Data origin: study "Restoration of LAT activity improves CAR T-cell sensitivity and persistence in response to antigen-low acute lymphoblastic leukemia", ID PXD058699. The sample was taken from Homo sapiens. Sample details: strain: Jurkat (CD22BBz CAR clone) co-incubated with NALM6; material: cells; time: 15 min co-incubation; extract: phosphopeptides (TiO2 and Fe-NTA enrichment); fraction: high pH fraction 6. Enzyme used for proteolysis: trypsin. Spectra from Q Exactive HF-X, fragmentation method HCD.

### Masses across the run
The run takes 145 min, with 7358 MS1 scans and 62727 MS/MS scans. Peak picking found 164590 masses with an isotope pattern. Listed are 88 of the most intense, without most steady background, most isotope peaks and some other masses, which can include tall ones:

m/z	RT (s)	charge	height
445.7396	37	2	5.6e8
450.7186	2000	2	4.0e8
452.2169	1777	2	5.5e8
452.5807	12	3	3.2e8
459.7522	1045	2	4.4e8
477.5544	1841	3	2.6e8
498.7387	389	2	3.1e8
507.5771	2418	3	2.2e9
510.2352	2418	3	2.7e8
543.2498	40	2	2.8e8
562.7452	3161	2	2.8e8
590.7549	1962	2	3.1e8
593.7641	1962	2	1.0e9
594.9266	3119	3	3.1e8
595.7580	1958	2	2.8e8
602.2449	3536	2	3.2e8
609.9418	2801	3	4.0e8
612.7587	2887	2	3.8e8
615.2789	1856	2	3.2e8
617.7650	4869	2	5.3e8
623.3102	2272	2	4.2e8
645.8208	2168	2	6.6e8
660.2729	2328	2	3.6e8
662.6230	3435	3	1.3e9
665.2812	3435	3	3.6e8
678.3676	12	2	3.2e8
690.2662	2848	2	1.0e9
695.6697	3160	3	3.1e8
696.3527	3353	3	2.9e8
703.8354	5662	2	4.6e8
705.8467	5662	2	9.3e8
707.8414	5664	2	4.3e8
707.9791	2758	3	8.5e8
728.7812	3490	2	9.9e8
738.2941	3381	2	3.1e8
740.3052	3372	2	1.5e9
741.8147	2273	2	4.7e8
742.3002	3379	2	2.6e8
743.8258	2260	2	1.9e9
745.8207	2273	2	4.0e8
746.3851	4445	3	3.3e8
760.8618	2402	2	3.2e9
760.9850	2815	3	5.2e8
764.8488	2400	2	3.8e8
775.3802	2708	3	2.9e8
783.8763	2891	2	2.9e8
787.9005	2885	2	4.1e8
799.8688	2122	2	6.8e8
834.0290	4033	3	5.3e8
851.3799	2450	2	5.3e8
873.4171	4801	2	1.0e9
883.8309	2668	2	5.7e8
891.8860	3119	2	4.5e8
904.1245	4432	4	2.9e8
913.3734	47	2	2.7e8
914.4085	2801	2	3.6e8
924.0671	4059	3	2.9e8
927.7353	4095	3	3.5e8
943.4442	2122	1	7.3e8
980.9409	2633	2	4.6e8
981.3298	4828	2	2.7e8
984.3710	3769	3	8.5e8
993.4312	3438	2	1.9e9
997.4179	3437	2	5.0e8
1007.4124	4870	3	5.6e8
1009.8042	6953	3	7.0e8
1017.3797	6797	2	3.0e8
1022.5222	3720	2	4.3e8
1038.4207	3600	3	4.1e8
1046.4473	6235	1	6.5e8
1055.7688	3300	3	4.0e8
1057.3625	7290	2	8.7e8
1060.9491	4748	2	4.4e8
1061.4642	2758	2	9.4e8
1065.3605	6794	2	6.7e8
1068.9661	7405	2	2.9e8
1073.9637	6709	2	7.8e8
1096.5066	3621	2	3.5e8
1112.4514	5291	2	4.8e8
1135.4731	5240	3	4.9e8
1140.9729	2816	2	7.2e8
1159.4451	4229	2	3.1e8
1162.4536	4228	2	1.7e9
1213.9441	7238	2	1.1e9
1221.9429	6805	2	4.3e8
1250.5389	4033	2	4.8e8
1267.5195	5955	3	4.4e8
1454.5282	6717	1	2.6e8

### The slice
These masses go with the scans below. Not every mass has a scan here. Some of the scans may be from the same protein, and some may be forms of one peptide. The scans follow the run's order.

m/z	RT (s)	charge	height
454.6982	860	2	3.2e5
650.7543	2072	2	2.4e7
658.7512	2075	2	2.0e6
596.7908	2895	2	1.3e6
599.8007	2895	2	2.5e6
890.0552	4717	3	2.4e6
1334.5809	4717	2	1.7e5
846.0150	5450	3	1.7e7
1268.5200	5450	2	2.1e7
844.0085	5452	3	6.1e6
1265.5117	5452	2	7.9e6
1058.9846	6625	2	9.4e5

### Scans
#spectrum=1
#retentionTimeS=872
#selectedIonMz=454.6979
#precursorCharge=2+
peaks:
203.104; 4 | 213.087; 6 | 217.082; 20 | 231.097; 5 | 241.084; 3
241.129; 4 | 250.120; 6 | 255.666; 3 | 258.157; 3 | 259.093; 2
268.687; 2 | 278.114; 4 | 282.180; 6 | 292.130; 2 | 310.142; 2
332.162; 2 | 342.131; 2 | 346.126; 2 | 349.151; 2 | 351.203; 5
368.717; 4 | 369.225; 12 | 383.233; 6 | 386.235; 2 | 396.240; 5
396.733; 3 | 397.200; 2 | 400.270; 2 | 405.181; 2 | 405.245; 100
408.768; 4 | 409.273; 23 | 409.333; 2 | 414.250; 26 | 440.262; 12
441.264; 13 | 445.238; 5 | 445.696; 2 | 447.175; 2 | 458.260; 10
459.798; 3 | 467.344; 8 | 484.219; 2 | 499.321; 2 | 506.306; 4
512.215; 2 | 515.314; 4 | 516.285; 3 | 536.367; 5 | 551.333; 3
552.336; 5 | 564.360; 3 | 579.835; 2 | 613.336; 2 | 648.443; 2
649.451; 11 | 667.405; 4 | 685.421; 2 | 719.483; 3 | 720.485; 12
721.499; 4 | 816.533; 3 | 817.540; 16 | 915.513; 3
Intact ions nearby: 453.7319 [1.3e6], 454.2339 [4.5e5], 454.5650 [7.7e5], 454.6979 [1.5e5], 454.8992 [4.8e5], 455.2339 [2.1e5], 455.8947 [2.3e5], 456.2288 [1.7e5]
Assignments: [(282.18, "y(2)"), (445.24, "y(3)"), (516.29, "y(4)"), (613.34, "y(5)"), (445.70, "parent-H2O(2+)")]
Rank 1: QS(+79.97)PAYMK(+4.03)
Chance of being right: 55%
Other candidates: nothing close
Protein: Zinc finger protein Helios (IKZF2, Q9UKS7), if the peptide is right

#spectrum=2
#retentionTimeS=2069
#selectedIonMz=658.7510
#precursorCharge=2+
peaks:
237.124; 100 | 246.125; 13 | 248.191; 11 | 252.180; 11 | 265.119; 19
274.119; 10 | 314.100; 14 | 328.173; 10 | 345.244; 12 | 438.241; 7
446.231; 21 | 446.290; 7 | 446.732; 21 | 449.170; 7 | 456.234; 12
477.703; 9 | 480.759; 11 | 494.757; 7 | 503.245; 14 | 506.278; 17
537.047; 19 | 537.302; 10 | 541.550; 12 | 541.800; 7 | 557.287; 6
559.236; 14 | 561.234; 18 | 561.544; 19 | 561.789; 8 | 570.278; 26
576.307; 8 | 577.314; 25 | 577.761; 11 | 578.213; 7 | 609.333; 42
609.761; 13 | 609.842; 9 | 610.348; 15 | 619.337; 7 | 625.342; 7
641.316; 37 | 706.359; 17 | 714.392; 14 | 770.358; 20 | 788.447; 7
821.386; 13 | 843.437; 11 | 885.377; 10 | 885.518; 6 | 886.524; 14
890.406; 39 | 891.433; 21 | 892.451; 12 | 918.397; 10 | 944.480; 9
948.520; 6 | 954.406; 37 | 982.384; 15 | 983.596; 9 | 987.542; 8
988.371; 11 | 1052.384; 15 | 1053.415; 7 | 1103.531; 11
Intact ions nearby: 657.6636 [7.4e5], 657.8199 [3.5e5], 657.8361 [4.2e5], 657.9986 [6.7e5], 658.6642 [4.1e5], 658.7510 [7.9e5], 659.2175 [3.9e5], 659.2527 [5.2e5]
Assignments: [(237.12, "a(2)"), (954.41, "y(8)-H3PO4"), (641.32, "y(5)"), (570.28, "y(4)"), (577.31, "y(5)-CH4SO"), (770.36, "y(6)"), (265.12, "b(2)"), (506.28, "y(4)-CH4SO"), (706.36, "y(6)-CH4SO"), (1052.38, "y(8)"), (559.24, "y(9)-H3PO4(2+)"), (609.76, "parent-H3PO4(2+)"), (821.39, "y(7)-CH4SO"), (456.23, "y(3)"), (328.17, "y(2)"), (885.38, "y(7)"), (477.70, "y(8)-H3PO4(2+)"), (578.21, "b(5)-H3PO4"), (449.17, "b(4)-H3PO4")]
Rank 1: TYS(+79.97)DEANQM(+15.99)R(+6.02)
Chance of being right: 99%
Other candidates: nothing close
Protein: Rab11 family-interacting protein 5 (RAB11FIP5, Q9BXF6)

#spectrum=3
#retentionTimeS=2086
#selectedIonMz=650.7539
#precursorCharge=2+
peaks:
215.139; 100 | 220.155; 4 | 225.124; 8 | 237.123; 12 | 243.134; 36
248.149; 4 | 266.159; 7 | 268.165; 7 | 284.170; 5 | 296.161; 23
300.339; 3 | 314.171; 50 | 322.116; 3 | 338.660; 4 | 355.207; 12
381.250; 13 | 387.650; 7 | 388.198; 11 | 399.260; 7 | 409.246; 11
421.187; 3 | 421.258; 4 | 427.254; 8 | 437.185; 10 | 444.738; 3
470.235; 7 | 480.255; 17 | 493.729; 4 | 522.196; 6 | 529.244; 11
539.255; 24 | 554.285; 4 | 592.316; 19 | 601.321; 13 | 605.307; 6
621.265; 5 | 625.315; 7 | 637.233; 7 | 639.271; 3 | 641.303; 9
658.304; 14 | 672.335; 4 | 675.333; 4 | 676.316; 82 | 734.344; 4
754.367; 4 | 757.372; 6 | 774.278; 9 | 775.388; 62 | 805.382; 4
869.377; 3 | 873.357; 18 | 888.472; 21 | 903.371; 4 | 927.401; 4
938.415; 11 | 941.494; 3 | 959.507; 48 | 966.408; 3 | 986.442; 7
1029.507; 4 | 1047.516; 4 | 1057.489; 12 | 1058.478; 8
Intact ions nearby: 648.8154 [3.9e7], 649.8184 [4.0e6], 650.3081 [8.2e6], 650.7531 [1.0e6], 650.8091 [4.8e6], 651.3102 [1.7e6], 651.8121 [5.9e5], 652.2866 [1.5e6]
Assignments: [(237.12, "a(2)"), (938.42, "y(8)-H3PO4"), (625.32, "y(5)"), (554.29, "y(4)"), (754.37, "y(6)"), (869.38, "y(7)")]
Rank 1: TYS(+79.97)DEANQMR(+6.02)
Chance of being right: 35%
Other candidates: T(+79.97)YSDEANQMR(+6.02) 30%
Too few site-determining ions to place the modification firmly.
Protein: Rab11 family-interacting protein 5 (RAB11FIP5, Q9BXF6), if the peptide is right

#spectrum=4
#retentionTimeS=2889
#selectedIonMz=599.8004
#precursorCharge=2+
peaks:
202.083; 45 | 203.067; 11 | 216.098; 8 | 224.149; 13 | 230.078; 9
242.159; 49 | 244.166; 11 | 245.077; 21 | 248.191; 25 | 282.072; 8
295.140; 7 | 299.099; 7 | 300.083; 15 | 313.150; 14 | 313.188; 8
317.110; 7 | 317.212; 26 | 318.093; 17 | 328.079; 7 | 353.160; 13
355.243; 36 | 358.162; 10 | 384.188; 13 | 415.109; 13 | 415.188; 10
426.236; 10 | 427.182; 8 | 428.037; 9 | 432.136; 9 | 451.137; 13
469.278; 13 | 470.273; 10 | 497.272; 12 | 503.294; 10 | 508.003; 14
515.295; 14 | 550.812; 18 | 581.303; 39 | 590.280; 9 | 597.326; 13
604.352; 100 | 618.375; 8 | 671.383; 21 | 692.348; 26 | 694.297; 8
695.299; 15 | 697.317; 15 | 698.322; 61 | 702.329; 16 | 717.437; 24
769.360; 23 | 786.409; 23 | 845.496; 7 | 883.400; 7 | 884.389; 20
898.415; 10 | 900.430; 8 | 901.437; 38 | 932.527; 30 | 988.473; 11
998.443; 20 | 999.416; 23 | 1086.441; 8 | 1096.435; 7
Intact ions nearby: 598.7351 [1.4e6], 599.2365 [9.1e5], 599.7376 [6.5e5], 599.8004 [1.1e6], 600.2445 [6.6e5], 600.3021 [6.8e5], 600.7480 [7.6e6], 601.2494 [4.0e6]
Assignments: [(604.35, "y(6)-H3PO4"), (932.53, "y(9)-H3PO4"), (717.44, "y(7)-H3PO4"), (550.81, "parent-H3PO4(2+)"), (702.33, "y(6)"), (515.30, "y(10)-H3PO4(2+)"), (313.15, "int PSQ"), (384.19, "b(4)"), (469.28, "a(5)"), (497.27, "b(5)"), (426.24, "int PSQL"), (845.50, "y(8)-H3PO4"), (295.14, "int PSQ-H2O")]
Rank 1: APSQLPLS(+79.97)GSR(+6.02)
Chance of being right: 50%
Other candidates: APSQLPLSGS(+79.97)R(+6.02) 50%
Too few site-determining ions to place the modification firmly.
Protein: Kinesin-like protein KIFC1 (KIFC1, Q9BW19)

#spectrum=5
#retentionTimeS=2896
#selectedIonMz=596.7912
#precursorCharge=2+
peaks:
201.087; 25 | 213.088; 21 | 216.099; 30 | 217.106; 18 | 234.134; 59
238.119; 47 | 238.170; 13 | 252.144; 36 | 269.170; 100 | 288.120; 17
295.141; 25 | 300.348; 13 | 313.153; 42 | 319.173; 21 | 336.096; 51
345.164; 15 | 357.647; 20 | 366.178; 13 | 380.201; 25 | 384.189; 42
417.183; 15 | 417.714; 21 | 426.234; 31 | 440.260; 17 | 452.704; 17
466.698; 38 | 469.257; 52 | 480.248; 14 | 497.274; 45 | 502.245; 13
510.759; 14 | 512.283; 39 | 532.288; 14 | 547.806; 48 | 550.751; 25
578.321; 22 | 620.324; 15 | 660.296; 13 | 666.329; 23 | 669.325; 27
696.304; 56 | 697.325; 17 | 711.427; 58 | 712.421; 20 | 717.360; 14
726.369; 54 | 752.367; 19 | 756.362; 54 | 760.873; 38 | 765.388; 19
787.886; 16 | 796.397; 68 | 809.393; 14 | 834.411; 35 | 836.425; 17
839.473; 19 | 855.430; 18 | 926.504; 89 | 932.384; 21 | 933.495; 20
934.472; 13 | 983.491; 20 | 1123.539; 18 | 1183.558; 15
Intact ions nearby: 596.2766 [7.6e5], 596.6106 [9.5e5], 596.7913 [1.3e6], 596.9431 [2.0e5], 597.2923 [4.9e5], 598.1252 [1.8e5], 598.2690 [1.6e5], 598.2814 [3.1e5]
Assignments: [(926.50, "y(9)-H3PO4"), (696.30, "y(6)"), (547.81, "parent-H3PO4(2+)"), (238.12, "b(3)-H2O"), (497.27, "b(5)"), (313.15, "int PSQ"), (384.19, "b(4)"), (512.28, "y(10)-H3PO4(2+)"), (426.23, "int PSQL"), (295.14, "int PSQ-H2O"), (319.17, "y(3)"), (839.47, "y(8)-H3PO4"), (480.25, "b(5)-NH3"), (809.39, "y(7)"), (366.18, "b(4)-H2O")]
Rank 1: APSQLPLS(+79.97)GSR
Chance of being right: 95%
Other candidates: nothing close
Protein: Kinesin-like protein KIFC1 (KIFC1, Q9BW19)

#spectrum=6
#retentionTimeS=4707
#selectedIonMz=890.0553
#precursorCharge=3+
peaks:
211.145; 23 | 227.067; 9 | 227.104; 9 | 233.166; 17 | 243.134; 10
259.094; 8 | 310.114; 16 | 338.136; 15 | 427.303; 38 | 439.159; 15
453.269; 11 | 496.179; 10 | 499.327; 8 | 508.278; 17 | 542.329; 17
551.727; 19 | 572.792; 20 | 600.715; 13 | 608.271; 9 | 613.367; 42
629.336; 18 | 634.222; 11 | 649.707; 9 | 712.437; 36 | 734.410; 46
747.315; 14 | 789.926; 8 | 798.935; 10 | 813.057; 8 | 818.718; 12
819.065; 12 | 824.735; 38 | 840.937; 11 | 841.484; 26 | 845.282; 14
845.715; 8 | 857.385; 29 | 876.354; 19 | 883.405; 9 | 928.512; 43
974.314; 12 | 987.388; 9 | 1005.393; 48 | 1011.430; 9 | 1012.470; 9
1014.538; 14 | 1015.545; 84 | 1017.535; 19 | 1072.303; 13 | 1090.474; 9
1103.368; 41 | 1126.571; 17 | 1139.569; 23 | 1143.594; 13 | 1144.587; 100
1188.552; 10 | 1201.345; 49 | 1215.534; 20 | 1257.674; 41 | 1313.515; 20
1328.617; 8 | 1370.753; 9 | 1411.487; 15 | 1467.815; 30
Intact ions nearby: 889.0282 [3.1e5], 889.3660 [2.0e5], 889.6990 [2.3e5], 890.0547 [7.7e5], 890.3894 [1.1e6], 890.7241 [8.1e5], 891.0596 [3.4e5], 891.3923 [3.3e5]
Assignments: [(1144.59, "y(10)"), (1015.55, "y(9)"), (1201.35, "b(10)"), (734.41, "y(13)(2+)"), (928.51, "y(8)"), (613.37, "y(5)"), (1257.67, "y(11)"), (1103.37, "b(10)-H3PO4"), (427.30, "y(3)"), (712.44, "y(6)"), (1467.82, "y(13)"), (857.39, "parent-H3PO4(3+)"), (841.48, "y(7)"), (211.15, "int PL"), (572.79, "y(10)(2+)"), (1313.52, "b(12)-H3PO4"), (629.34, "y(11)(2+)"), (508.28, "y(9)(2+)"), (1126.57, "y(10)-H2O"), (542.33, "y(4)"), (310.11, "b(3)"), (439.16, "b(4)"), (1411.49, "b(12)"), (845.28, "b(8)-H3PO4"), (1072.30, "b(9)"), (600.72, "b(11)-H3PO4(2+)"), (453.27, "int EPLI"), (1188.55, "y(21)-H3PO4(2+)"), (496.18, "b(5)"), (243.13, "int LE"), (798.94, "y(14)(2+)"), (649.71, "b(11)(2+)"), (1370.75, "y(12)"), (227.10, "int EP"), (789.93, "y(14)-H2O(2+)"), (259.09, "int EE")]
Rank 1: GHDEGS(+79.97)S(+79.97)LEEPLIESSEVADNR(+6.02)K(+4.03)
Chance of being right: 99%
Other candidates: nothing close
Protein: Zinc finger protein Helios (IKZF2, Q9UKS7)

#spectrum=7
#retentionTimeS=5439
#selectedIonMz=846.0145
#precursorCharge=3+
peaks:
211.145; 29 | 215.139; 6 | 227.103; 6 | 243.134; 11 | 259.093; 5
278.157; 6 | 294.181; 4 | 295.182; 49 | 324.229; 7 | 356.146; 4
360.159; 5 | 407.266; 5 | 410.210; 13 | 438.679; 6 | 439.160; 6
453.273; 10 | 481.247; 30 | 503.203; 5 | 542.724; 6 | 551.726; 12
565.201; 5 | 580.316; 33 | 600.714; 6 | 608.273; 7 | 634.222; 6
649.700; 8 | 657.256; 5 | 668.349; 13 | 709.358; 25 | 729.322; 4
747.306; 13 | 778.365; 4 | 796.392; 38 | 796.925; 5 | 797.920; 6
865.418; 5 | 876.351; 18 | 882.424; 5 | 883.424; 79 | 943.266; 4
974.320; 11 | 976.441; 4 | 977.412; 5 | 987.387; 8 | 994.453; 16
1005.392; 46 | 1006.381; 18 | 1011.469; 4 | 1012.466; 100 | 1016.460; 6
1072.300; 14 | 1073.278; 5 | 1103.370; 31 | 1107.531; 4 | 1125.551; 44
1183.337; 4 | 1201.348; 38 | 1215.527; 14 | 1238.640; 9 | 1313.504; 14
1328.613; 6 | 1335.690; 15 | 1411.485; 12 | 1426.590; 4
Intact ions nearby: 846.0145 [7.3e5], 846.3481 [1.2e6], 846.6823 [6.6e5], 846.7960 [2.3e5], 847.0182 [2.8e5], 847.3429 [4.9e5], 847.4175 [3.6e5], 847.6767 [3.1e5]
Against scan 6, the neutral mass is about 132.12 Da lighter. Shared peaks include scan 6's b(4), b(9), b(10), b(11)(2+) and b(12). Shifted by that mass: that scan's y(3) to 295.18 (y(2) here), y(4) to 410.21 (y(3) here), y(5) to 481.25 (y(4) here), y(6) to 580.32 (y(5) here), y(7) to 709.36 (y(6) here).
Assignments: [(1012.47, "y(9)"), (883.42, "y(8)"), (295.18, "y(2)"), (1125.55, "y(10)"), (1201.35, "b(10)"), (796.39, "y(7)"), (580.32, "y(5)"), (1103.37, "b(10)-H3PO4"), (481.25, "y(4)"), (211.15, "int PL"), (709.36, "y(6)"), (994.45, "y(9)-H2O"), (1335.69, "y(12)"), (1313.50, "b(12)-H3PO4"), (1072.30, "b(9)"), (668.35, "y(12)(2+)"), (410.21, "y(3)"), (1411.49, "b(12)"), (243.13, "int LE"), (974.32, "b(9)-H3PO4"), (453.27, "int EPLI"), (1238.64, "y(11)"), (649.70, "b(11)(2+)"), (324.23, "int PLI"), (227.10, "int EP"), (278.16, "y(2)-NH3"), (600.71, "b(11)-H3PO4(2+)"), (439.16, "b(4)"), (215.14, "int LE-CO"), (259.09, "int EE"), (657.26, "b(12)-H3PO4(2+)"), (865.42, "y(8)-H2O"), (565.20, "b(6)-H3PO4"), (1426.59, "b(13)-H3PO4"), (356.15, "int EEP"), (1183.34, "b(10)-H2O"), (943.27, "b(8)"), (1107.53, "y(10)-H2O")]
Rank 1: GHDEGS(+79.97)S(+79.97)LEEPLIESSEVADNR(+6.02)
Chance of being right: 99%
Other candidates: nothing close
Protein: Zinc finger protein Helios (IKZF2, Q9UKS7)

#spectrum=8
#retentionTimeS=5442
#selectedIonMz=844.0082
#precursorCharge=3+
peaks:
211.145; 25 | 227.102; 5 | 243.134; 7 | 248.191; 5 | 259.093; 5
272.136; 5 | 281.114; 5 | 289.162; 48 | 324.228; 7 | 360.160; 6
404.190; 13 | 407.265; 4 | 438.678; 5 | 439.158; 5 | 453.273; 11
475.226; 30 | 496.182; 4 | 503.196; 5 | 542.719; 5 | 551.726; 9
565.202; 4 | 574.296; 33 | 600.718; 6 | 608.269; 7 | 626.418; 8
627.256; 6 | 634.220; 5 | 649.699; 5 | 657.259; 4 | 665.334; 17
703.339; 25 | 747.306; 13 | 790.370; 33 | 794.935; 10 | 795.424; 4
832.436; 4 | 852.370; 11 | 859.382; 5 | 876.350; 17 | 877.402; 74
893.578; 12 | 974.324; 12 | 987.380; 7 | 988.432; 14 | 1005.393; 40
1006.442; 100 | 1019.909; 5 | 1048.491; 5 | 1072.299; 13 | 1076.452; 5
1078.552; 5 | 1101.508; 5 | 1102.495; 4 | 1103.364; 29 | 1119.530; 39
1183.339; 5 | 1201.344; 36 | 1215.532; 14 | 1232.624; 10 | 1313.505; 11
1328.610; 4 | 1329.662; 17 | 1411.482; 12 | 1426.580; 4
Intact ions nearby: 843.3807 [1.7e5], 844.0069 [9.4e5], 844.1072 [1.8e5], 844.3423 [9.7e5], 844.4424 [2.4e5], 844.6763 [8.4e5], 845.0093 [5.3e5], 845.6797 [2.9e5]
Compared with scan 7, this peptide measures about 6.02 Da lighter. Shared peaks include scan 7's b(4), b(9), b(10), b(11)(2+) and b(12). Shifted by that mass: that scan's y(2) to 289.16, y(3) to 404.19, y(4) to 475.23, y(5) to 574.30, y(6) to 703.34.
Assignments: [(1006.44, "y(9)"), (877.40, "y(8)"), (289.16, "y(2)"), (1119.53, "y(10)"), (1201.34, "b(10)"), (790.37, "y(7)"), (574.30, "y(5)"), (475.23, "y(4)"), (1103.36, "b(10)-H3PO4"), (703.34, "y(6)"), (211.15, "int PL"), (665.33, "y(12)(2+)"), (1329.66, "y(12)"), (988.43, "y(9)-H2O"), (1072.30, "b(9)"), (404.19, "y(3)"), (1411.48, "b(12)"), (974.32, "b(9)-H3PO4"), (1313.51, "b(12)-H3PO4"), (453.27, "int EPLI"), (1232.62, "y(11)"), (324.23, "int PLI"), (243.13, "int LE"), (600.72, "b(11)-H3PO4(2+)"), (859.38, "y(8)-H2O"), (649.70, "b(11)(2+)"), (227.10, "int EP"), (439.16, "b(4)"), (1101.51, "y(10)-H2O"), (259.09, "int EE"), (1183.34, "b(10)-H2O"), (272.14, "y(2)-NH3"), (657.26, "b(12)-H3PO4(2+)"), (496.18, "b(5)"), (1426.58, "b(13)-H3PO4"), (565.20, "b(6)-H3PO4"), (1102.50, "y(10)-NH3")]
Rank 1: GHDEGS(+79.97)S(+79.97)LEEPLIESSEVADNR
Chance of being right: 99%
Other candidates: nothing close
Protein: Zinc finger protein Helios (IKZF2, Q9UKS7)

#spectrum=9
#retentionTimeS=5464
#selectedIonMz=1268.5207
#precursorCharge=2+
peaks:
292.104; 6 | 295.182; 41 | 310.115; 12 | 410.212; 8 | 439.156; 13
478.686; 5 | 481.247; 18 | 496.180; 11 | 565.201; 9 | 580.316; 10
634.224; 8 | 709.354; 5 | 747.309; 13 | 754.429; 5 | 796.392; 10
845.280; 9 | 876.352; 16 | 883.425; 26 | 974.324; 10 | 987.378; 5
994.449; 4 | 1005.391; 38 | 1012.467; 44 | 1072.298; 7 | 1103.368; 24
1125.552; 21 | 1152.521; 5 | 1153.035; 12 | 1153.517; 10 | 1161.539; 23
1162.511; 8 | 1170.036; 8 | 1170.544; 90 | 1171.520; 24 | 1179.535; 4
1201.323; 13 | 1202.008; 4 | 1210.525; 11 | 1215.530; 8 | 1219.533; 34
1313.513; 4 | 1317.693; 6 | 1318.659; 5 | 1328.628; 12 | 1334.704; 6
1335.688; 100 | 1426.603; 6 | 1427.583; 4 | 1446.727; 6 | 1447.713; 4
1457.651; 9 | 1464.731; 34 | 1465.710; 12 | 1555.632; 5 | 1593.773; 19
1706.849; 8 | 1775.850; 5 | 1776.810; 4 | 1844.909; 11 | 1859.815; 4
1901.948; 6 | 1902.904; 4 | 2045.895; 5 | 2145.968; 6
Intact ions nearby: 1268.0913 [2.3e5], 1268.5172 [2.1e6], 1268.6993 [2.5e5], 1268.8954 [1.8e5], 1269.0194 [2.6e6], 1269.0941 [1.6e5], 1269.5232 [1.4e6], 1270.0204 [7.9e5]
Same neutral mass as scan 7, in a different charge state and at about the same time. Recurring here: that scan's y(4), y(5), y(6), y(7), y(8), y(9), y(10) and y(12).
Assignments: [(1335.69, "y(12)"), (1012.47, "y(9)"), (295.18, "y(2)"), (1464.73, "y(13)"), (1219.53, "parent-H3PO4(2+)"), (883.43, "y(8)"), (1103.37, "b(10)-H3PO4"), (1125.55, "y(10)"), (1593.77, "y(14)"), (481.25, "y(4)"), (439.16, "b(4)"), (310.12, "b(3)"), (496.18, "b(5)"), (974.32, "b(9)-H3PO4"), (580.32, "y(5)"), (796.39, "y(7)"), (845.28, "b(8)-H3PO4"), (565.20, "b(6)-H3PO4"), (410.21, "y(3)"), (1706.85, "y(15)"), (1072.30, "b(9)"), (1426.60, "b(13)-H3PO4"), (1446.73, "y(13)-H2O"), (292.10, "b(3)-H2O"), (709.35, "y(6)"), (1555.63, "b(14)-H3PO4"), (1318.66, "y(12)-NH3"), (994.45, "y(9)-H2O"), (1313.51, "b(12)-H3PO4"), (1447.71, "y(13)-NH3")]
Rank 1: GHDEGS(+79.97)S(+79.97)LEEPLIESSEVADNR(+6.02)
Chance of being right: 99%
Other candidates: nothing close
Protein: Zinc finger protein Helios (IKZF2, Q9UKS7)

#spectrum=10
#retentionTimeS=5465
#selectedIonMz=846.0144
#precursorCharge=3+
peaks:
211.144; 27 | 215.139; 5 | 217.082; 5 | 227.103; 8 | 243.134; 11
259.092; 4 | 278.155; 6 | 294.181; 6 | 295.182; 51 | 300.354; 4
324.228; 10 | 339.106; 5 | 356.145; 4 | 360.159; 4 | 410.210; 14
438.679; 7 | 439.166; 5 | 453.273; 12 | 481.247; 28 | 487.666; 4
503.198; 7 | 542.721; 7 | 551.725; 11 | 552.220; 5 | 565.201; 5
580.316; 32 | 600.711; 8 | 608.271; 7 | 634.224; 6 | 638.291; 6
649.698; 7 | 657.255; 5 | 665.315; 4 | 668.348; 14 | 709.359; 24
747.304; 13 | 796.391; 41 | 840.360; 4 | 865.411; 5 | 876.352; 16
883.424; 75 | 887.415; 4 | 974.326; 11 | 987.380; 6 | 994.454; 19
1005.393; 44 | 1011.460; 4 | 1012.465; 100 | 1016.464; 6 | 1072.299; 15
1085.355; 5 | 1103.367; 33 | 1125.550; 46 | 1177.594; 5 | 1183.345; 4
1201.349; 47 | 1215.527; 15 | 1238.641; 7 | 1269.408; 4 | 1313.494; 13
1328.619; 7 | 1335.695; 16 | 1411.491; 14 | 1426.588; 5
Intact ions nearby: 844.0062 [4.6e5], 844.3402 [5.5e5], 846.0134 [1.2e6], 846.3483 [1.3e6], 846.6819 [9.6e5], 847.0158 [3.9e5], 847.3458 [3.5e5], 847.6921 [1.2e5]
Same precursor as scan 7 and at about the same time. Shared peaks include that scan's y(6), y(7), y(8), y(9), y(10), y(11), y(12) and y(12)(2+).
Assignments: [(1012.47, "y(9)"), (883.42, "y(8)"), (295.18, "y(2)"), (1201.35, "b(10)"), (1125.55, "y(10)"), (796.39, "y(7)"), (1103.37, "b(10)-H3PO4"), (580.32, "y(5)"), (481.25, "y(4)"), (211.14, "int PL"), (709.36, "y(6)"), (994.45, "y(9)-H2O"), (1335.70, "y(12)"), (1072.30, "b(9)"), (410.21, "y(3)"), (668.35, "y(12)(2+)"), (1411.49, "b(12)"), (453.27, "int EPLI"), (974.33, "b(9)-H3PO4"), (243.13, "int LE"), (324.23, "int PLI"), (600.71, "b(11)-H3PO4(2+)"), (227.10, "int EP"), (1238.64, "y(11)"), (649.70, "b(11)(2+)"), (278.16, "y(2)-NH3"), (215.14, "int LE-CO"), (565.20, "b(6)-H3PO4"), (865.41, "y(8)-H2O"), (657.26, "b(12)-H3PO4(2+)"), (1426.59, "b(13)-H3PO4"), (217.08, "int ES"), (259.09, "int EE"), (356.15, "int EEP"), (487.67, "b(9)-H3PO4(2+)"), (1183.35, "b(10)-H2O")]
Rank 1: GHDEGS(+79.97)S(+79.97)LEEPLIESSEVADNR(+6.02)
Chance of being right: 99%
Other candidates: nothing close
Protein: Zinc finger protein Helios (IKZF2, Q9UKS7)

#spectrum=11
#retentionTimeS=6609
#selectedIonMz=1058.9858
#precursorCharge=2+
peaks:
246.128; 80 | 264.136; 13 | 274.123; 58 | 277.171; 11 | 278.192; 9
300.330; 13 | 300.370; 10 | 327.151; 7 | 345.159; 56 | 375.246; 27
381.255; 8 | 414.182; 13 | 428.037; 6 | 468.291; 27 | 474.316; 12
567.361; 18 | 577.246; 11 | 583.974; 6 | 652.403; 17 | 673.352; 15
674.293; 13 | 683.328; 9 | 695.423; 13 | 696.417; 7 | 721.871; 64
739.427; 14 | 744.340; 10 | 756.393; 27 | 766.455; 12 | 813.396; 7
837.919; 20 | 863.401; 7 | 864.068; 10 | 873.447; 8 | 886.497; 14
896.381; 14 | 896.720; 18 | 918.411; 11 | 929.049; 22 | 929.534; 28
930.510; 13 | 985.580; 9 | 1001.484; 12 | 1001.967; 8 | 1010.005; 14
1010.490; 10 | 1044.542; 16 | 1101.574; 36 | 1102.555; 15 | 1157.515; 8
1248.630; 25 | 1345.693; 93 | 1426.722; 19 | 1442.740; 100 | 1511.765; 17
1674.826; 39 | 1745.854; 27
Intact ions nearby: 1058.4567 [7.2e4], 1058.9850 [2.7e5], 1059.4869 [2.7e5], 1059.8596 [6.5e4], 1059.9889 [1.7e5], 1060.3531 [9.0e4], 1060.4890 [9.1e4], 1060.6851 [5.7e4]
Assignments: nothing assigned
Rank 1: no reliable match

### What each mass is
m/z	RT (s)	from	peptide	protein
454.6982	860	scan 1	QS(+79.97)PAYMK(+4.03) (uncertain)	IKZF2, if the peptide is right
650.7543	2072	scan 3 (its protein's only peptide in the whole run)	TYS(+79.97)DEANQMR(+6.02) (only a guess)	RAB11FIP5, if the peptide is right (rests on one peptide)
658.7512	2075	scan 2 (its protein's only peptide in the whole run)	TYS(+79.97)DEANQM(+15.99)R(+6.02)	RAB11FIP5 (rests on one peptide)
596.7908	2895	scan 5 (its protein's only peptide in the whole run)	APSQLPLS(+79.97)GSR	KIFC1 (rests on one peptide)
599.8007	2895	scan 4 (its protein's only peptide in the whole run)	APSQLPLS(+79.97)GSR(+6.02) (site uncertain)	KIFC1 (rests on one peptide)
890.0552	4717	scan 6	GHDEGS(+79.97)S(+79.97)LEEPLIESSEVADNR(+6.02)K(+4.03)	IKZF2
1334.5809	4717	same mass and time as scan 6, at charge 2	GHDEGS(+79.97)S(+79.97)LEEPLIESSEVADNR(+6.02)K(+4.03)	IKZF2
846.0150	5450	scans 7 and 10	GHDEGS(+79.97)S(+79.97)LEEPLIESSEVADNR(+6.02)	IKZF2
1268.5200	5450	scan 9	GHDEGS(+79.97)S(+79.97)LEEPLIESSEVADNR(+6.02)	IKZF2
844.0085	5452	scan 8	GHDEGS(+79.97)S(+79.97)LEEPLIESSEVADNR	IKZF2
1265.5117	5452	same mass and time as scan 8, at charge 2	GHDEGS(+79.97)S(+79.97)LEEPLIESSEVADNR	IKZF2
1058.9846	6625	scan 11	not assigned	-

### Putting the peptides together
- Scans 6, 7, 8, 9 and 10: 2 peptides of Zinc finger protein Helios (IKZF2, Q9UKS7). These scans cover residues 73-95 of its 526 residues. Scan 1 may belong here too.